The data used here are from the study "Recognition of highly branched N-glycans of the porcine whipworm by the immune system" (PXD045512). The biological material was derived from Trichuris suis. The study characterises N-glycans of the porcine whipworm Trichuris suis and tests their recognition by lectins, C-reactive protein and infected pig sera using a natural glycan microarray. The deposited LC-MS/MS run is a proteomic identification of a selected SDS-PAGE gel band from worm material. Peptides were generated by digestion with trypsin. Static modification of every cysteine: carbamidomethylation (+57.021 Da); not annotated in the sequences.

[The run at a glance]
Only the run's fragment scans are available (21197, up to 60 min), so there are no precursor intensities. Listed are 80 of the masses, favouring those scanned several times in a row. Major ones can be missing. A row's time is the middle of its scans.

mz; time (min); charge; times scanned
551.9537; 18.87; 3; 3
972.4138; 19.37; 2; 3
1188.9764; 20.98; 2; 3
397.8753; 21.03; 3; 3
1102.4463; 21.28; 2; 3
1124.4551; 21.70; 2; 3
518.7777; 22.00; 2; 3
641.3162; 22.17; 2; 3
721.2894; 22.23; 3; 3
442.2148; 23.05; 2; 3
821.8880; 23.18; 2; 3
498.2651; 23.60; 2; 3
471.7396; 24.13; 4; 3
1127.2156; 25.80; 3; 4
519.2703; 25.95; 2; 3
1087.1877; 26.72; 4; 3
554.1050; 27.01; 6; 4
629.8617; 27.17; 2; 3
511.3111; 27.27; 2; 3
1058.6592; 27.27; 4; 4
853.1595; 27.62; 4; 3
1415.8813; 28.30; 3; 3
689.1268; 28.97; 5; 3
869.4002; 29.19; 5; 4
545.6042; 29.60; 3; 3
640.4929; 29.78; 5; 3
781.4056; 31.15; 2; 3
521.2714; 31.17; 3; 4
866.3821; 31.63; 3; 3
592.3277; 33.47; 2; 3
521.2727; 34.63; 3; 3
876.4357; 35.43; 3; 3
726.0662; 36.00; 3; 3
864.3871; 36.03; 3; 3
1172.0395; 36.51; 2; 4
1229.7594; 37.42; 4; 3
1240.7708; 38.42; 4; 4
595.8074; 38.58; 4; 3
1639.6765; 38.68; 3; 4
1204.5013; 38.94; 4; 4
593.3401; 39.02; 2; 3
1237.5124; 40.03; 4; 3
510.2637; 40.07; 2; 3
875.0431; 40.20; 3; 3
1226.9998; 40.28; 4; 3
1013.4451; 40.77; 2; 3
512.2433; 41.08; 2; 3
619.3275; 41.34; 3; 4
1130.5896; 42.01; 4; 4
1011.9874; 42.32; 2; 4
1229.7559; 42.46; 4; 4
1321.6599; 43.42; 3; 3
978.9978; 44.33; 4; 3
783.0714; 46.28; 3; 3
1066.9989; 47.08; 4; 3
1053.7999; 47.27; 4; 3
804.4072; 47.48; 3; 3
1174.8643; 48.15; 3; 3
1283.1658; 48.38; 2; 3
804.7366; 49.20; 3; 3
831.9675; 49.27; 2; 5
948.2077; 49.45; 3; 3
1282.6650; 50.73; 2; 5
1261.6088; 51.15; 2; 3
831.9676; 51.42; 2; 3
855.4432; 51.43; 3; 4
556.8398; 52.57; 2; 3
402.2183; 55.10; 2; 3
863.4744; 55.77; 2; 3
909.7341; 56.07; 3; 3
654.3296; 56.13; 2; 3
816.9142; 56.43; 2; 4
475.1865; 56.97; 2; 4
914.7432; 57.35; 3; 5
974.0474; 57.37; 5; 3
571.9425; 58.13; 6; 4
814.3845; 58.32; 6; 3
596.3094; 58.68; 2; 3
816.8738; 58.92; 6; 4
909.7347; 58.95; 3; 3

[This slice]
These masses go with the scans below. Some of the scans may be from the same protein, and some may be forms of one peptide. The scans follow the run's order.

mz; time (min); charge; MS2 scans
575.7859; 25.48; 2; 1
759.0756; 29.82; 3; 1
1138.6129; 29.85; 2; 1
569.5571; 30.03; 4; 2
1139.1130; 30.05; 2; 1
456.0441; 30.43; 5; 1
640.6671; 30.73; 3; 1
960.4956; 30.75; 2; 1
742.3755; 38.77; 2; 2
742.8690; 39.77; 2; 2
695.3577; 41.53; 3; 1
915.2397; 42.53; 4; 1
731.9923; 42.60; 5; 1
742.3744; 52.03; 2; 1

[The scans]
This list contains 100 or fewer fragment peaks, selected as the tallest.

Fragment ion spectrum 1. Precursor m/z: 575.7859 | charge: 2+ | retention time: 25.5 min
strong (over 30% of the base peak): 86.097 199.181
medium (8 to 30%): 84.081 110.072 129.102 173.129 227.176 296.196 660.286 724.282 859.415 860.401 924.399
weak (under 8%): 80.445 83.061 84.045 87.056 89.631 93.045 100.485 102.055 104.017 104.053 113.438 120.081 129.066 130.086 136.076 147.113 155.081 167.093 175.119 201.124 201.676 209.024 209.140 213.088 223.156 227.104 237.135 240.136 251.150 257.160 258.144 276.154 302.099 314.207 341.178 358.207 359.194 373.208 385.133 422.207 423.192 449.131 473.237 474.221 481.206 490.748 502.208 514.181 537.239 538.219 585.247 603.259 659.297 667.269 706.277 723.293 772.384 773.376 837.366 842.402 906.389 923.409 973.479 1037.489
Peptide call: IISIGEDM[Oxidation]Q[Deamidated]K
How sure: 98%
Annotated peaks: 86.097 is immonium L/I; 199.181 is a2; 860.401 is y8-CH4SO; 924.399 is y8; 227.176 is b2; 724.282 is y6; 84.081 is immonium K-NH3; 660.286 is y6-CH4SO; 173.129 is int(IS-CO); 296.196 is b3-H2O; 129.102 is y1-H2O; 314.207 is b3; 147.113 is y1; 201.124 is int(IS); 130.086 is y1-NH3; 258.144 is y2-H2O; 538.219 is y4; 837.366 is y7; 359.194 is y3-CH4SO; 423.192 is y3; 474.221 is y4-CH4SO; 302.099 is int(GED); 84.045 is immonium E-H2O; 973.479 is y9-CH4SO; 906.389 is y8-H2O; 1037.489 is y9; 449.131 is int(GEDM[Oxidation]); 706.277 is y6-H2O; 603.259 is y5-CH4SO; 276.154 is y2; 102.055 is immonium E; 104.053 is immonium M

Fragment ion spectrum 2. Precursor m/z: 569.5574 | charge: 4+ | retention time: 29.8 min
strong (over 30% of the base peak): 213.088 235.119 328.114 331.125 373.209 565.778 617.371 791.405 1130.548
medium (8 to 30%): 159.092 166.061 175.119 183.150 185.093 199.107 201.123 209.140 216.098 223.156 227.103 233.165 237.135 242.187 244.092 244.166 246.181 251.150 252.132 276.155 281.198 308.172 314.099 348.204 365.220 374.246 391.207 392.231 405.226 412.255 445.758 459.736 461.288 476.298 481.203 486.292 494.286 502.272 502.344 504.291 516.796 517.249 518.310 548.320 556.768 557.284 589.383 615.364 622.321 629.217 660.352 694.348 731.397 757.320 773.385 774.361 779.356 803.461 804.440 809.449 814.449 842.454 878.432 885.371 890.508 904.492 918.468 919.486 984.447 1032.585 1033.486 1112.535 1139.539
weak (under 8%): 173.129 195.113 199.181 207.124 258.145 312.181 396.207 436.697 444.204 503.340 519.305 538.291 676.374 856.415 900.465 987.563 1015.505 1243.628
Peptide call: LKPHLLSQDLPDDWDKGAVK
How sure: 99%
Annotated peaks: 565.778 is y10^2; 1130.548 is y10; 328.114 is int(PDD); 331.125 is int(SQD); 617.371 is y6; 502.344 is y5; 918.468 is y8; 348.204 is int(PHL); 878.432 is b15-H2O^2; 1033.486 is y9; 159.092 is immonium W; 461.288 is int(PHLL); 374.246 is y4; 629.217 is int(PDDWD); 1032.585 is b9; 476.298 is b4; 242.187 is b2; 589.383 is b5; 246.181 is y2; 622.321 is y11^2; 459.736 is y8^2; 1112.535 is y10-H2O; 516.796 is b9^2; 517.249 is y9^2; 548.320 is int(PHLLS); 757.320 is int(PDDWDK); 556.768 is y10-H2O^2; 1015.505 is b18^2; 900.465 is y16^2; 676.374 is int(PHLLSQ); 1243.628 is y11

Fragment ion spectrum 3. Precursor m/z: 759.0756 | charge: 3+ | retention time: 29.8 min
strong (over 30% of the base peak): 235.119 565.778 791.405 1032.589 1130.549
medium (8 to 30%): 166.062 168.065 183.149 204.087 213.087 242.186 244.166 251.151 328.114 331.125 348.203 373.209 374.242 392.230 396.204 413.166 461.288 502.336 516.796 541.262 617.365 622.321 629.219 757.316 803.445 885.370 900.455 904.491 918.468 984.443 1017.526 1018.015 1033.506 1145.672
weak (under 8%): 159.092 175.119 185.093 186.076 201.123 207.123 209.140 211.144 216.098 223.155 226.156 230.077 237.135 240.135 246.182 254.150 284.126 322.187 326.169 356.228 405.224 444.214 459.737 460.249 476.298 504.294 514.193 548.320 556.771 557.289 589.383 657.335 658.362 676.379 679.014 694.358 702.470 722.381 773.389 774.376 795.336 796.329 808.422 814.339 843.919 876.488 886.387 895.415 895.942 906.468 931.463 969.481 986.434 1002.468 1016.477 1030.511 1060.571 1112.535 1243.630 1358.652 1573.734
Same neutral mass as scan 2, in a different charge state and at about the same time. Recurring here: scan 2's y8, y8^2, y9, y10, y10^2, y11, y11^2 and y16^2.
Peptide call: LKPHLLSQDLPDDWDKGAVK
How sure: 99%
Annotated peaks: 1130.549 is y10; 565.778 is y10^2; 1032.589 is b9; 502.336 is y5; 1033.506 is y9; 918.468 is y8; 617.365 is y6; 803.445 is y7; 629.219 is int(PDDWD); 348.203 is int(PHL); 328.114 is int(PDD); 1145.672 is b10; 374.242 is y4; 516.796 is b9^2; 461.288 is int(PHLL); 242.186 is b2; 331.125 is int(SQD); 757.316 is int(PDDWDK); 1017.526 is y18^2; 622.321 is y11^2; 900.455 is y16^2; 1243.630 is y11; 1112.535 is y10-H2O; 326.169 is int(DLP); 676.379 is int(PHLLSQ); 459.737 is y8^2; 1358.652 is y12; 514.193 is int(PDDW); 556.771 is y10-H2O^2; 702.470 is b6; 246.182 is y2; 589.383 is b5; 356.228 is y4-H2O; 843.919 is y15^2; 159.092 is immonium W; 476.298 is b4; 548.320 is int(PHLLS); 1573.734 is y14; 1016.477 is y9-NH3

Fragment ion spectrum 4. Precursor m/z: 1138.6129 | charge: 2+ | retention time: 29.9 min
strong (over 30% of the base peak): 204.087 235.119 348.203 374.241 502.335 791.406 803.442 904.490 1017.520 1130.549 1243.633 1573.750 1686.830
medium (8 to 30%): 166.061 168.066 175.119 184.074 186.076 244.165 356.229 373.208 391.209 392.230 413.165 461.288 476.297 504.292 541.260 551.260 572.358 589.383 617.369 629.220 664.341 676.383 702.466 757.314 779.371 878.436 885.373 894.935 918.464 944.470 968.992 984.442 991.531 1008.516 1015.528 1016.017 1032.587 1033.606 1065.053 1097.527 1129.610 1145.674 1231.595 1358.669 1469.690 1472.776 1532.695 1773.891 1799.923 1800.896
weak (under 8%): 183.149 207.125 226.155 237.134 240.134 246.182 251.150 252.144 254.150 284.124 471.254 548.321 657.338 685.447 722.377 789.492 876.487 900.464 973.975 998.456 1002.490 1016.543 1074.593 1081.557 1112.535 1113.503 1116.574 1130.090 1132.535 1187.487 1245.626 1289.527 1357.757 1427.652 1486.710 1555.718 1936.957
Peptide call: LKPHLLSQDLPDDWDKGAVK with an M+1 precursor
How sure: 99%
Annotated peaks: 235.119 is int(PH); 1017.520 is y18^2; 1130.549 is y10; 502.335 is y5; 1573.750 is y14; 803.442 is y7; 1243.633 is y11; 374.241 is y4; 1686.830 is y15; 348.203 is int(PHL); 617.369 is y6; 918.464 is y8; 461.288 is int(PHLL); 1032.587 is b9; 1145.674 is b10; 1799.923 is y16; 878.436 is b15-H2O^2; 1358.669 is y12; 629.220 is int(PDDWD); 1472.776 is b13; 1015.528 is b18^2; 476.297 is b4; 1008.516 is y18-H2O^2; 1129.610 is prec-NH3^2; 589.383 is b5; 702.466 is b6; 1773.891 is b15; 757.314 is int(PDDWDK); 968.992 is y17^2; 1469.690 is y13-NH3; 676.383 is int(PHLLSQ); 1065.053 is b19^2; 572.358 is b5-NH3; 356.229 is y4-H2O; 251.150 is int(HL); 548.321 is int(PHLLS); 1357.757 is b12; 685.447 is b6-NH3; 207.125 is int(PH-CO); 900.464 is y16^2; 246.182 is y2; 1486.710 is y13; 1936.957 is y17; 1081.557 is y19^2; 1555.718 is y14-H2O; 1112.535 is y10-H2O; 789.492 is b7; 226.155 is int(KP)

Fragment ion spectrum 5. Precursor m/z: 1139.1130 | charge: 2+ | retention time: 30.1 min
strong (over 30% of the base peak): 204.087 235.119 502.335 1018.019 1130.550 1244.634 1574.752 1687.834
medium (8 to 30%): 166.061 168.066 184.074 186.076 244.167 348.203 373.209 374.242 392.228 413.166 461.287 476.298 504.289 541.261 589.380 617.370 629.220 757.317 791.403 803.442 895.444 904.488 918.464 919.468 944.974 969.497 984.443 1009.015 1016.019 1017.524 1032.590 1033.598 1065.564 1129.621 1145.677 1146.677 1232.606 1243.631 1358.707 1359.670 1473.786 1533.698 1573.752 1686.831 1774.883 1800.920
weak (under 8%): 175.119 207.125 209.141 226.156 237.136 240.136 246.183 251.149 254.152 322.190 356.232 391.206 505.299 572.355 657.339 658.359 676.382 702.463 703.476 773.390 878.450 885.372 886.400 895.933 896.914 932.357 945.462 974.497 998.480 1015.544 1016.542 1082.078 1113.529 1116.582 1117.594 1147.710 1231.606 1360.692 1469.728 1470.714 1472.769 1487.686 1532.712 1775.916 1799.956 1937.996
Peptide call: LKPHLLSQDLPDDWDKGAVK with an M+2 precursor
How sure: 98%
Annotated peaks: 1018.019 is y18^2+i; 1130.550 is y10; 502.335 is y5; 1574.752 is y14+i; 1687.834 is y15+i; 1244.634 is y11+i; 374.242 is y4; 348.203 is int(PHL); 803.442 is y7; 1243.631 is y11; 461.287 is int(PHLL); 617.370 is y6; 1146.677 is b10+i; 1573.752 is y14; 1017.524 is y18^2; 1145.677 is b10; 919.468 is y8+i; 1009.015 is y18-NH3^2; 1033.598 is b9+i; 918.464 is y8; 1032.590 is b9; 476.298 is b4; 629.220 is int(PDDWD); 589.380 is b5; 1686.831 is y15; 757.317 is int(PDDWDK); 702.463 is b6; 572.355 is b5-NH3; 676.382 is int(PHLLSQ); 1016.542 is b9-NH3+i; 1113.529 is y10-NH3; 1472.769 is b13; 356.232 is y4-H2O; 878.450 is b15-H2O^2; 1015.544 is b9-NH3; 246.183 is y2

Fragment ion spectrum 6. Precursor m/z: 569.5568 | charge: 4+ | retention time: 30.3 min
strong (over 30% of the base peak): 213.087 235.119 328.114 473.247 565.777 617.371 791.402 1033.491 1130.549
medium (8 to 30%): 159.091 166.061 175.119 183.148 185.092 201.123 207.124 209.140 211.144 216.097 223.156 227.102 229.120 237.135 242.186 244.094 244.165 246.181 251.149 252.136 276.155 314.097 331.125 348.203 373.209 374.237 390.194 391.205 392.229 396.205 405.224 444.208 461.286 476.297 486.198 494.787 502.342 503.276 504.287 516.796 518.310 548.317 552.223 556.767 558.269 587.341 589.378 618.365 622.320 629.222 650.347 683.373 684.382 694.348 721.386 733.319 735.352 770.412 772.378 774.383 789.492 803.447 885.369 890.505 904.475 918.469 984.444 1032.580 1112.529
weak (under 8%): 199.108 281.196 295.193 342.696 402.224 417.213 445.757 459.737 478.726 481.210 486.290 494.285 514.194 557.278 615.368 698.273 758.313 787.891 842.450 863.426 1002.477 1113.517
Same precursor as scan 2. Recurring here: scan 2's y5, y6, y8, y8^2, y9, y10, y10^2 and y11^2.
Peptide call: LKPHLLSQDLPDDWDKGAVK
How sure: 99%
Annotated peaks: 565.777 is y10^2; 1130.549 is y10; 617.371 is y6; 328.114 is int(PDD); 1033.491 is y9; 331.125 is int(SQD); 348.203 is int(PHL); 502.342 is y5; 918.469 is y8; 461.286 is int(PHLL); 629.222 is int(PDDWD); 789.492 is b7; 803.447 is y7; 159.091 is immonium W; 374.237 is y4; 1032.580 is b9; 476.297 is b4; 242.186 is b2; 589.378 is b5; 721.386 is y19^3; 622.320 is y11^2; 556.767 is y10-H2O^2; 444.208 is int(LSQD); 735.352 is y13-NH3^2; 1112.529 is y10-H2O; 516.796 is b9^2; 548.317 is int(PHLLS); 246.181 is y2; 402.224 is y7^2; 459.737 is y8^2; 514.194 is int(PDDW); 295.193 is b5^2; 1113.517 is y10-NH3

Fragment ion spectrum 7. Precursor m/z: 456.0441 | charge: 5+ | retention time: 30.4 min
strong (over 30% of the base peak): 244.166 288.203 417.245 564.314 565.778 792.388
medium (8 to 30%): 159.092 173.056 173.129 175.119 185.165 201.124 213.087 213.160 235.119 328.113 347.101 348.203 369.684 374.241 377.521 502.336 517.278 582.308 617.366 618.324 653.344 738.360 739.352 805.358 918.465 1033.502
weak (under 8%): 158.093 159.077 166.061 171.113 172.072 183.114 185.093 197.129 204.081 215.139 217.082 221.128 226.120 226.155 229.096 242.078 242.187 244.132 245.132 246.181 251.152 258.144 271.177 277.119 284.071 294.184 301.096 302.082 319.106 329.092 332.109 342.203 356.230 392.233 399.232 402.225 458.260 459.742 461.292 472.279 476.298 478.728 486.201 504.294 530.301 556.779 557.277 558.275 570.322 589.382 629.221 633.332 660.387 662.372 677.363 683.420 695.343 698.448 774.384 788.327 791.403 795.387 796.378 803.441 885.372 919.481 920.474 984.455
Compared with scan 3, the neutral mass is about 0.98 Da heavier. The peaks in common include that scan's y4, y5, y6, y7, y8, y8^2, y9 and y10^2.
Peptide call: LKPHLLSQ[Deamidated]DLPDDWDKGAVK
How sure: 60%
Also possible: LKPHLLSQDLPDDWDKGAVK with an M+1 precursor, probability 25%
A deamidated peptide is hard to tell from a heavier isotope of the unmodified one.
Annotated peaks, assuming the first: 565.778 is y10^2; 1033.502 is y9; 377.521 is y10^3; 617.366 is y6; 159.092 is immonium W; 374.241 is y4; 502.336 is y5; 918.465 is y8; 242.187 is b2; 803.441 is y7; 459.742 is y8^2; 246.181 is y2; 402.225 is y7^2; 589.382 is b5; 476.298 is b4; 557.277 is y10-H2O^2+i; 356.230 is y4-H2O; 556.779 is y10-H2O^2

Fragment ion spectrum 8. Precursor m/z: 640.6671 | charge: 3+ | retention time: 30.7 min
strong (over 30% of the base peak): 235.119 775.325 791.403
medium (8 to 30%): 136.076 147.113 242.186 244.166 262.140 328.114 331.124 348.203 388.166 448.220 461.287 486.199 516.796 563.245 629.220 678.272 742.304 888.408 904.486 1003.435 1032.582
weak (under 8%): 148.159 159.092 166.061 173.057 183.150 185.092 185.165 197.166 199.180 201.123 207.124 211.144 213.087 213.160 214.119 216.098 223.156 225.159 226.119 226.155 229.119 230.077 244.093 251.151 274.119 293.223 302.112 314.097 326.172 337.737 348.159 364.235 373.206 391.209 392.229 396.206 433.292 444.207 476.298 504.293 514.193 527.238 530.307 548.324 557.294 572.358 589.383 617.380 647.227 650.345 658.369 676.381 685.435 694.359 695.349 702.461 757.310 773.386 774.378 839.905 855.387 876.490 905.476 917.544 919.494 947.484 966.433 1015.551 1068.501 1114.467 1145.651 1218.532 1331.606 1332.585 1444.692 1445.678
Relative to scan 6, this peptide measures about 355.22 Da lighter. Shared peaks include that scan's b2, b4, b5, b9 and b9^2. Shifted by that mass, divided by the ion's charge: scan 6's y7 to 448.220 (y3 here), y8 to 563.245 (y4 here), y9 to 678.272 (y5 here), y10 to 775.325 (y6 here), y10^2 to 388.166 (y6^2 here).
Peptide call: LKPHLLSQDLPDDWDK
How sure: 99%
Annotated peaks: 775.325 is y6; 235.119 is int(PH); 388.166 is y6^2; 1032.582 is b9; 328.114 is int(PDD); 629.220 is int(PDDWD); 563.245 is y4; 448.220 is y3; 678.272 is y5; 348.203 is int(PHL); 147.113 is y1; 888.408 is y7; 461.287 is int(PHLL); 262.140 is y2; 1003.435 is y8; 331.124 is y5-NH3^2; 242.186 is b2; 516.796 is b9^2; 514.193 is int(PDDW); 1218.532 is y10; 201.123 is int(LS); 213.087 is int(PD); 251.151 is int(HL); 589.383 is b5; 676.381 is int(PHLLSQ); 183.150 is int(LP-CO); 757.310 is y6-H2O; 159.092 is immonium W; 1331.606 is y11; 1444.692 is y12; 476.298 is b4; 302.112 is int(DW); 226.155 is int(KP); 216.098 is y3-NH3^2; 244.093 is int(QD); 1015.551 is b9-NH3; 1114.467 is y9-NH3; 229.119 is int(DL); 702.461 is b6; 207.124 is int(PH-CO); 223.156 is int(HL-CO); 326.172 is int(DLP); 839.905 is y14^2; 444.207 is int(LSQD); 225.159 is b2-NH3; 572.358 is b5-NH3; 364.235 is int(HLL); 185.092 is int(PD-CO); 211.144 is int(LP); 274.119 is int(DW-CO); 685.435 is b6-NH3

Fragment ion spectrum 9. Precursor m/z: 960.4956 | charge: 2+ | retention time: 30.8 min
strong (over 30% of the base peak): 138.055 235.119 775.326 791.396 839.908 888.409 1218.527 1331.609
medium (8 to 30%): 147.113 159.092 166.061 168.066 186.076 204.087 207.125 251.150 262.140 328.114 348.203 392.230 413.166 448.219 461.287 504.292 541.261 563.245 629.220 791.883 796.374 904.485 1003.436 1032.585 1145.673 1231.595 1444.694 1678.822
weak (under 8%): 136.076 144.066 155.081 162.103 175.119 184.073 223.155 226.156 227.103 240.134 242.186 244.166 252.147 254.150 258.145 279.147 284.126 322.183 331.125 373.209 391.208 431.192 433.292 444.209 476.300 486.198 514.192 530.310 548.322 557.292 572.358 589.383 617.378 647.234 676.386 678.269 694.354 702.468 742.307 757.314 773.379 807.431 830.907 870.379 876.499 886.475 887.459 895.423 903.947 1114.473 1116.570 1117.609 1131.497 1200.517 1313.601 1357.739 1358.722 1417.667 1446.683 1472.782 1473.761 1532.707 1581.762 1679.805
Same neutral mass as scan 8, in a different charge state and at about the same time. Recurring here: that scan's y5, y6, y7, y8, y10, y11, y12 and y14^2.
Peptide call: LKPHLLSQDLPDDWDK
How sure: 99%
Annotated peaks: 235.119 is int(PH); 775.326 is y6; 839.908 is y14^2; 1218.527 is y10; 1331.609 is y11; 888.409 is y7; 1444.694 is y12; 448.219 is y3; 348.203 is int(PHL); 563.245 is y4; 629.220 is int(PDDWD); 262.140 is y2; 147.113 is y1; 461.287 is int(PHLL); 328.114 is int(PDD); 1003.436 is y8; 1032.585 is b9; 1145.673 is b10; 251.150 is int(HL); 207.125 is int(PH-CO); 159.092 is immonium W; 1678.822 is y14; 757.314 is y6-H2O; 476.300 is b4; 1114.473 is y9-NH3; 830.907 is y14-H2O^2; 1581.762 is y13; 678.269 is y5; 514.192 is int(PDDW); 548.322 is int(PHLLS); 1472.782 is b13; 223.155 is int(HL-CO); 242.186 is b2; 702.468 is b6; 1131.497 is y9; 589.383 is b5; 331.125 is int(SQD); 444.209 is int(LSQD); 1357.739 is b12; 572.358 is b5-NH3; 1200.517 is y10-H2O; 226.156 is int(KP); 903.947 is y15^2; 1313.601 is y11-H2O; 431.192 is y3-NH3

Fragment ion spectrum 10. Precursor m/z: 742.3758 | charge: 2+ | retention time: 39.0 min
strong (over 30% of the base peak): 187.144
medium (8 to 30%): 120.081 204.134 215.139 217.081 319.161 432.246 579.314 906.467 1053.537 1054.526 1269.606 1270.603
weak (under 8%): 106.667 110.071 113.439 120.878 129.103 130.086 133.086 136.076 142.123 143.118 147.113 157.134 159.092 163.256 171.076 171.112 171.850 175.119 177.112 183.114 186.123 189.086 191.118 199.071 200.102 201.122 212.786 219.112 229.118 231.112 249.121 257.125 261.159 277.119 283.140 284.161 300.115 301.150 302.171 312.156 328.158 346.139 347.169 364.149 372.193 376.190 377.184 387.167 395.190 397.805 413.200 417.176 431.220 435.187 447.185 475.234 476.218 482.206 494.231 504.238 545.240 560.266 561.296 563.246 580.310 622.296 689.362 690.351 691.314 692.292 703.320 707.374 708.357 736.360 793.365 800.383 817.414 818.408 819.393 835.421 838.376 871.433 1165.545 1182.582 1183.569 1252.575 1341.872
Peptide call: TLSEFAQQFLDGK
How sure: 99%
Annotated peaks: 187.144 is a2; 215.139 is b2; 579.314 is y5; 120.081 is immonium F; 204.134 is y2; 319.161 is y3; 906.467 is y8; 217.081 is int(SE); 1270.603 is y11+i; 1053.537 is y9; 1269.606 is y11; 432.246 is y4; 818.408 is y7-NH3; 129.103 is y1-H2O; 707.374 is y6; 284.161 is b3-H2O; 364.149 is int(SEF); 690.351 is y6-NH3; 189.086 is int(SE-CO); 147.113 is y1; 130.086 is y1-NH3; 302.171 is b3; 435.187 is int(SEFA); 413.200 is b4-H2O; 257.125 is int(QQ); 1182.582 is y10; 347.169 is int(FAQ); 199.071 is int(SE-H2O); 346.139 is int(SEF-H2O); 817.414 is y7-H2O; 186.123 is y2-H2O; 476.218 is int(EFAQ); 191.118 is int(FA-CO); 1252.575 is y11-NH3; 200.102 is int(AQ); 376.190 is int(FLD); 689.362 is y6-H2O; 1165.545 is y10-NH3; 183.114 is int(LS-H2O); 261.159 is int(FL); 560.266 is b5-H2O; 219.112 is int(FA); 277.119 is int(EF); 201.122 is int(LS); 229.118 is int(LD); 301.150 is y3-H2O; 249.121 is int(EF-CO)

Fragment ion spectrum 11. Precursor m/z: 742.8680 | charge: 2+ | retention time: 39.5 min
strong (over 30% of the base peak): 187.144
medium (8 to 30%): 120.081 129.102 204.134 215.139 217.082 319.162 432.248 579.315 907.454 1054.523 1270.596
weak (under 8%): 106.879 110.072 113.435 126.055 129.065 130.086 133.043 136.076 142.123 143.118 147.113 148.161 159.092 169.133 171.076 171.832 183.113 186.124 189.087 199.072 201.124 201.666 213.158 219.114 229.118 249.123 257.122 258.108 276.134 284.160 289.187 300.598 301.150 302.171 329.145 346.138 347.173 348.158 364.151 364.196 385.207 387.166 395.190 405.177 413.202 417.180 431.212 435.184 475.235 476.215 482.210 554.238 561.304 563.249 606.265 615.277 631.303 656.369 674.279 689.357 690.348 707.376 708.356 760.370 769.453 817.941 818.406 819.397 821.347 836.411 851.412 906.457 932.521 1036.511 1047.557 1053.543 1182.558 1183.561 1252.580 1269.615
Compared with scan 10, this peptide measures about 0.98 Da heavier. Shared peaks include scan 10's b2, b3, y1, y2, y3, y4, y5 and y6. Shifted by that mass: that scan's y8 to 907.454, y9 to 1054.523, y10 to 1183.561, y11 to 1270.596.
Peptide call: TLSEFAQ[Deamidated]QFLDGK
How sure: 60%
Also possible: TLSEFAQQ[Deamidated]FLDGK, probability 40%
The doubt is over which residue is modified.
Annotated peaks, assuming the first: 187.144 is a2; 215.139 is b2; 1270.596 is y11; 120.081 is immonium F; 204.134 is y2; 907.454 is y8; 579.315 is y5; 319.162 is y3; 1054.523 is y9; 217.082 is int(SE); 432.248 is y4; 129.102 is y1-H2O; 836.411 is y7; 690.348 is y6-NH3; 284.160 is b3-H2O; 364.151 is int(SEF); 707.376 is y6; 189.087 is int(SE-CO); 147.113 is y1; 302.171 is b3; 818.406 is y7-H2O; 476.215 is int(FAQ[Deamidated]Q); 413.202 is b4-H2O; 329.145 is int(AQ[Deamidated]Q); 819.397 is y7-NH3; 1183.561 is y10; 346.138 is int(SEF-H2O); 201.124 is int(LS); 199.072 is int(SE-H2O); 130.086 is y1-NH3; 405.177 is int(Q[Deamidated]QF); 229.118 is int(LD); 689.357 is y6-H2O; 431.212 is b4; 219.114 is int(FA); 561.304 is y5-H2O; 258.108 is int(Q[Deamidated]Q); 186.124 is y2-H2O; 1252.580 is y11-H2O; 348.158 is int(EFA); 1036.511 is y9-H2O; 631.303 is b6-H2O; 183.113 is int(LS-H2O); 301.150 is y3-H2O; 276.134 is int(QF)

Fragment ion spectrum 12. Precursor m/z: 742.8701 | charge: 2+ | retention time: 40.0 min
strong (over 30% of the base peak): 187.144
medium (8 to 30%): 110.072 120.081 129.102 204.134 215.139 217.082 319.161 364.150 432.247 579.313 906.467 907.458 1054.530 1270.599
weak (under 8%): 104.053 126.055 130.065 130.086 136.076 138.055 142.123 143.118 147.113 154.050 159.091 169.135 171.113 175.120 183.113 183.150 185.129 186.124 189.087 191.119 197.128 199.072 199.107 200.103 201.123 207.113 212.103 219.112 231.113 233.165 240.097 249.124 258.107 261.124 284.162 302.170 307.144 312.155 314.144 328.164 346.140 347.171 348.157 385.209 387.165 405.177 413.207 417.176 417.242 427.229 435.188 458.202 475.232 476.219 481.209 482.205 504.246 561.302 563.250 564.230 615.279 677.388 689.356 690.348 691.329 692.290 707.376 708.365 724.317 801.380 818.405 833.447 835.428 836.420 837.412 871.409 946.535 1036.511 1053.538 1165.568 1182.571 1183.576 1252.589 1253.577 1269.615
Relative to scan 10, the neutral mass is about 0.99 Da heavier. Shared peaks include scan 10's b2, b3, y1, y2, y3, y4, y5 and y6. Moved by the same mass: that scan's y8 to 907.458, y9 to 1054.530, y10 to 1183.576, y11 to 1270.599.
Peptide call: TLSEFAQ[Deamidated]QFLDGK
How sure: 85%
Also possible: TLSEFAQQ[Deamidated]FLDGK, probability 10%
The doubt is over which residue is modified.
Annotated peaks, assuming the first: 187.144 is a2; 215.139 is b2; 120.081 is immonium F; 204.134 is y2; 579.313 is y5; 319.161 is y3; 217.082 is int(SE); 129.102 is y1-H2O; 1270.599 is y11; 1054.530 is y9; 907.458 is y8; 432.247 is y4; 364.150 is int(SEF); 147.113 is y1; 690.348 is y6-NH3; 818.405 is y7-H2O; 836.420 is y7; 707.376 is y6; 189.087 is int(SE-CO); 284.162 is b3-H2O; 130.086 is y1-NH3; 413.207 is b4-H2O; 219.112 is int(FA); 302.170 is b3; 201.123 is int(LS); 435.188 is int(SEFA); 199.072 is int(SE-H2O); 689.356 is y6-H2O; 346.140 is int(SEF-H2O); 476.219 is int(FAQ[Deamidated]Q); 186.124 is y2-H2O; 1252.589 is y11-H2O; 191.119 is int(FA-CO); 1183.576 is y10; 504.246 is int(QFLD); 183.113 is int(LS-H2O); 561.302 is y5-H2O; 197.128 is b2-H2O; 348.157 is int(EFA); 405.177 is int(Q[Deamidated]QF); 258.107 is int(Q[Deamidated]Q); 1036.511 is y9-H2O; 1253.577 is y11-NH3; 1165.568 is y10-H2O

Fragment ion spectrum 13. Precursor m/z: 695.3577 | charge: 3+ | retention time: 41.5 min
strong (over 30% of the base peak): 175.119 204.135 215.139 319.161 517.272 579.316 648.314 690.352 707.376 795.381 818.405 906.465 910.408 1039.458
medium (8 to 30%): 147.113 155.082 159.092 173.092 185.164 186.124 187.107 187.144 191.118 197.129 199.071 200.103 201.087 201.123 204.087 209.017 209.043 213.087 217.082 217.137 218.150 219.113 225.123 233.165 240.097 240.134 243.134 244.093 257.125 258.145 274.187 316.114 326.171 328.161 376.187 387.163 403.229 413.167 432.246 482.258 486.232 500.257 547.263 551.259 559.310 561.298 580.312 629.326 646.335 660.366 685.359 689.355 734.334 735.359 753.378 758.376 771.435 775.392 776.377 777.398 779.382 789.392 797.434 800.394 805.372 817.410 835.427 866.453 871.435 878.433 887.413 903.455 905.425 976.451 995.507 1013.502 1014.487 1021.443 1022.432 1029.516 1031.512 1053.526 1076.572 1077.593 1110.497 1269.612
Compared with scan 10, this peptide measures about 600.31 Da heavier. Shared peaks include that scan's y2, y3, y4, y5, y6, y8, y9 and y11.
Peptide call: EITEKTLSEFAQQFLDGK
How sure: 99%
Annotated peaks: 215.139 is a2; 204.135 is y2; 579.316 is y5; 319.161 is y3; 818.405 is y7-NH3; 906.465 is y8; 690.352 is y6-NH3; 707.376 is y6; 835.427 is y7; 432.246 is y4; 147.113 is y1; 1013.502 is b9-H2O; 689.355 is b12^2; 1053.526 is y9; 1031.512 is b9; 561.298 is y5-H2O; 817.410 is y7-H2O; 225.123 is b2-H2O; 326.171 is b3-H2O; 753.378 is b13^2; 376.187 is int(FLD); 243.134 is b2; 1014.487 is b9-NH3; 328.161 is int(AQQ); 187.107 is y2-NH3; 1269.612 is y11; 797.434 is b7-H2O; 186.124 is y2-H2O
Another precursor seems to contribute: ELKEFEEAAEDFMNEVR (3+), giving 175.119 is y1; 274.187 is y2; 403.229 is y3; 517.272 is y4; 648.314 is y5; 795.381 is y6; 905.425 is b7; 910.408 is y7; 1039.458 is y8; 1110.497 is y9

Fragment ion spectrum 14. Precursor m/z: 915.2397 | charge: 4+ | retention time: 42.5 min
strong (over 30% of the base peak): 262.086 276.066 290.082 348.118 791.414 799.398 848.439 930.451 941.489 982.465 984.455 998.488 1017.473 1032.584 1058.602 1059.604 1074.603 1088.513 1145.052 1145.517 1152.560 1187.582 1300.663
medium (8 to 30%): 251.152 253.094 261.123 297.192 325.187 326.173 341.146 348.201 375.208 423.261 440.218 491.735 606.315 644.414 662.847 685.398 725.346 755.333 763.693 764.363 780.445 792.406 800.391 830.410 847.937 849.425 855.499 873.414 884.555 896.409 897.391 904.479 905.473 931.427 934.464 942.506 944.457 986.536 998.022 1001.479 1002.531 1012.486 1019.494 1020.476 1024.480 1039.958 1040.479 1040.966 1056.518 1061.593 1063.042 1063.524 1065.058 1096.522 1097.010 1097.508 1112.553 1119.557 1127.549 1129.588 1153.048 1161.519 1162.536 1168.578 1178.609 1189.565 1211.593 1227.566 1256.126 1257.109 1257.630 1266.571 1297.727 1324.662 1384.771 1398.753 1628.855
Peptide call: LKPHLLSQDLPDDWDKGAVKVLVASMFNDYLK with an M+2 precursor
How sure: 90%
Annotated peaks: 1088.513 is y9; 1017.473 is y8; 1187.582 is y10; 799.398 is y6; 930.451 is y7; 1300.663 is y11; 1032.584 is b9; 1256.126 is y22^2; 1065.058 is b19^2; 423.261 is y3

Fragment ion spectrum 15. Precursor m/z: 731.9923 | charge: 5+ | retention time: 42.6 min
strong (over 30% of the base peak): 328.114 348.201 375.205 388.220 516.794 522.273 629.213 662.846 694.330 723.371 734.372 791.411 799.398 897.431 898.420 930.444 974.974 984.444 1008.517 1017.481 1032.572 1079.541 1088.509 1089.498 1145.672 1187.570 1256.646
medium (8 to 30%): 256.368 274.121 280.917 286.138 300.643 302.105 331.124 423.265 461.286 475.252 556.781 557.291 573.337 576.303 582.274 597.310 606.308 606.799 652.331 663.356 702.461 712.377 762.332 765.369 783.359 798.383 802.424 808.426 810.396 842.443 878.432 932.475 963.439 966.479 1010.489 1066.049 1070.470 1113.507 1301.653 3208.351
Against scan 3, the neutral mass is about 1380.72 Da heavier. The peaks in common include that scan's b6, b9, b9^2 and b10.
Peptide call: LKPHLLSQDLPDDWDKGAVKVLVASMFNDYLK
How sure: 90%
Annotated peaks: 1088.509 is y9; 1017.481 is y8; 1187.570 is y10; 799.398 is y6; 516.794 is b9^2; 930.444 is y7; 1032.572 is b9; 328.114 is int(PDD); 1145.672 is b10; 348.201 is int(PHL); 652.331 is y5; 461.286 is int(PHLL); 423.265 is y3; 331.124 is int(SQD); 878.432 is b15-H2O^2; 573.337 is b10^2; 702.461 is b6

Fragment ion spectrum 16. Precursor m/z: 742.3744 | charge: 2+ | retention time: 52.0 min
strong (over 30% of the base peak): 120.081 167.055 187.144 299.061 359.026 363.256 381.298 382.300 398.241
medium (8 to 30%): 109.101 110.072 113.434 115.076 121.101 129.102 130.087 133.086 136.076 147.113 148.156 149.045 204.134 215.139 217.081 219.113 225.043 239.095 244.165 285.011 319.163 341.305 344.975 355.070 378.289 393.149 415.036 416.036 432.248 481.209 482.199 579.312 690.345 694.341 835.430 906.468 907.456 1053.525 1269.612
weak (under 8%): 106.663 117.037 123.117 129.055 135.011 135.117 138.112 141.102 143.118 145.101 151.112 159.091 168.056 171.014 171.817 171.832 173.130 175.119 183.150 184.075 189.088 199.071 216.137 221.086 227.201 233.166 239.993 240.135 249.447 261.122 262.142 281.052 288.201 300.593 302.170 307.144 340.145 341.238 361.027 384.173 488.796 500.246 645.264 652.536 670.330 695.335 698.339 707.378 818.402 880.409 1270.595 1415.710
The same precursor as scan 10, but 13 min later. Recurring here: that scan's y2, y3, y4, y5, y6, y8, y9 and y11.
Peptide call: TLSEFAQQFLDGK
How sure: 99%
Annotated peaks: 187.144 is a2; 120.081 is immonium F; 129.102 is y1-H2O; 215.139 is b2; 147.113 is y1; 579.312 is y5; 1053.525 is y9; 204.134 is y2; 319.163 is y3; 906.468 is y8; 1269.612 is y11; 835.430 is y7; 130.087 is y1-NH3; 690.345 is y6-NH3; 432.248 is y4; 707.378 is y6; 818.402 is y7-NH3; 302.170 is b3

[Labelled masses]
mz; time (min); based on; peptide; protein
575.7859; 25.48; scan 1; IISIGEDM[Oxidation]Q[Deamidated]K; Protein disulfide-isomerase (A0A085N2H7)
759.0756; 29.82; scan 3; LKPHLLSQDLPDDWDKGAVK; Protein disulfide-isomerase (A0A085N2H7)
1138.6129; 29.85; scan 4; LKPHLLSQDLPDDWDKGAVK with an M+1 precursor; Protein disulfide-isomerase (A0A085N2H7)
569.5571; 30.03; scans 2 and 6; LKPHLLSQDLPDDWDKGAVK; Protein disulfide-isomerase (A0A085N2H7)
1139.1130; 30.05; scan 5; LKPHLLSQDLPDDWDKGAVK with an M+2 precursor; Protein disulfide-isomerase (A0A085N2H7)
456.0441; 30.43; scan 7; LKPHLLSQ[Deamidated]DLPDDWDKGAVK (uncertain); Protein disulfide-isomerase (A0A085N2H7)
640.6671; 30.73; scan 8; LKPHLLSQDLPDDWDK; Protein disulfide-isomerase (A0A085N2H7)
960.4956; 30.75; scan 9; LKPHLLSQDLPDDWDK; Protein disulfide-isomerase (A0A085N2H7)
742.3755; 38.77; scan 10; TLSEFAQQFLDGK; Protein disulfide-isomerase (A0A085N2H7)
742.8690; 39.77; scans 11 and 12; TLSEFAQ[Deamidated]QFLDGK (site uncertain); Protein disulfide-isomerase (A0A085N2H7)
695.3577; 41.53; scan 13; EITEKTLSEFAQQFLDGK; Protein disulfide-isomerase (A0A085N2H7)
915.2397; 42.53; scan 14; LKPHLLSQDLPDDWDKGAVKVLVASMFNDYLK with an M+2 precursor; Protein disulfide-isomerase (A0A085N2H7)
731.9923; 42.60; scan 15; LKPHLLSQDLPDDWDKGAVKVLVASMFNDYLK; Protein disulfide-isomerase (A0A085N2H7)
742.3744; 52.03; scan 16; TLSEFAQQFLDGK; Protein disulfide-isomerase (A0A085N2H7)

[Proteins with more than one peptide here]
- Scans 1, 2, 3, 4, 5, 6, 7, 8, 9, 10, 11, 12, 13, 14, 15 and 16: 6 peptides of Protein disulfide-isomerase (M513_06612, A0A085N2H7). These scans cover residues 313-322 and 329-378 of its 490 residues.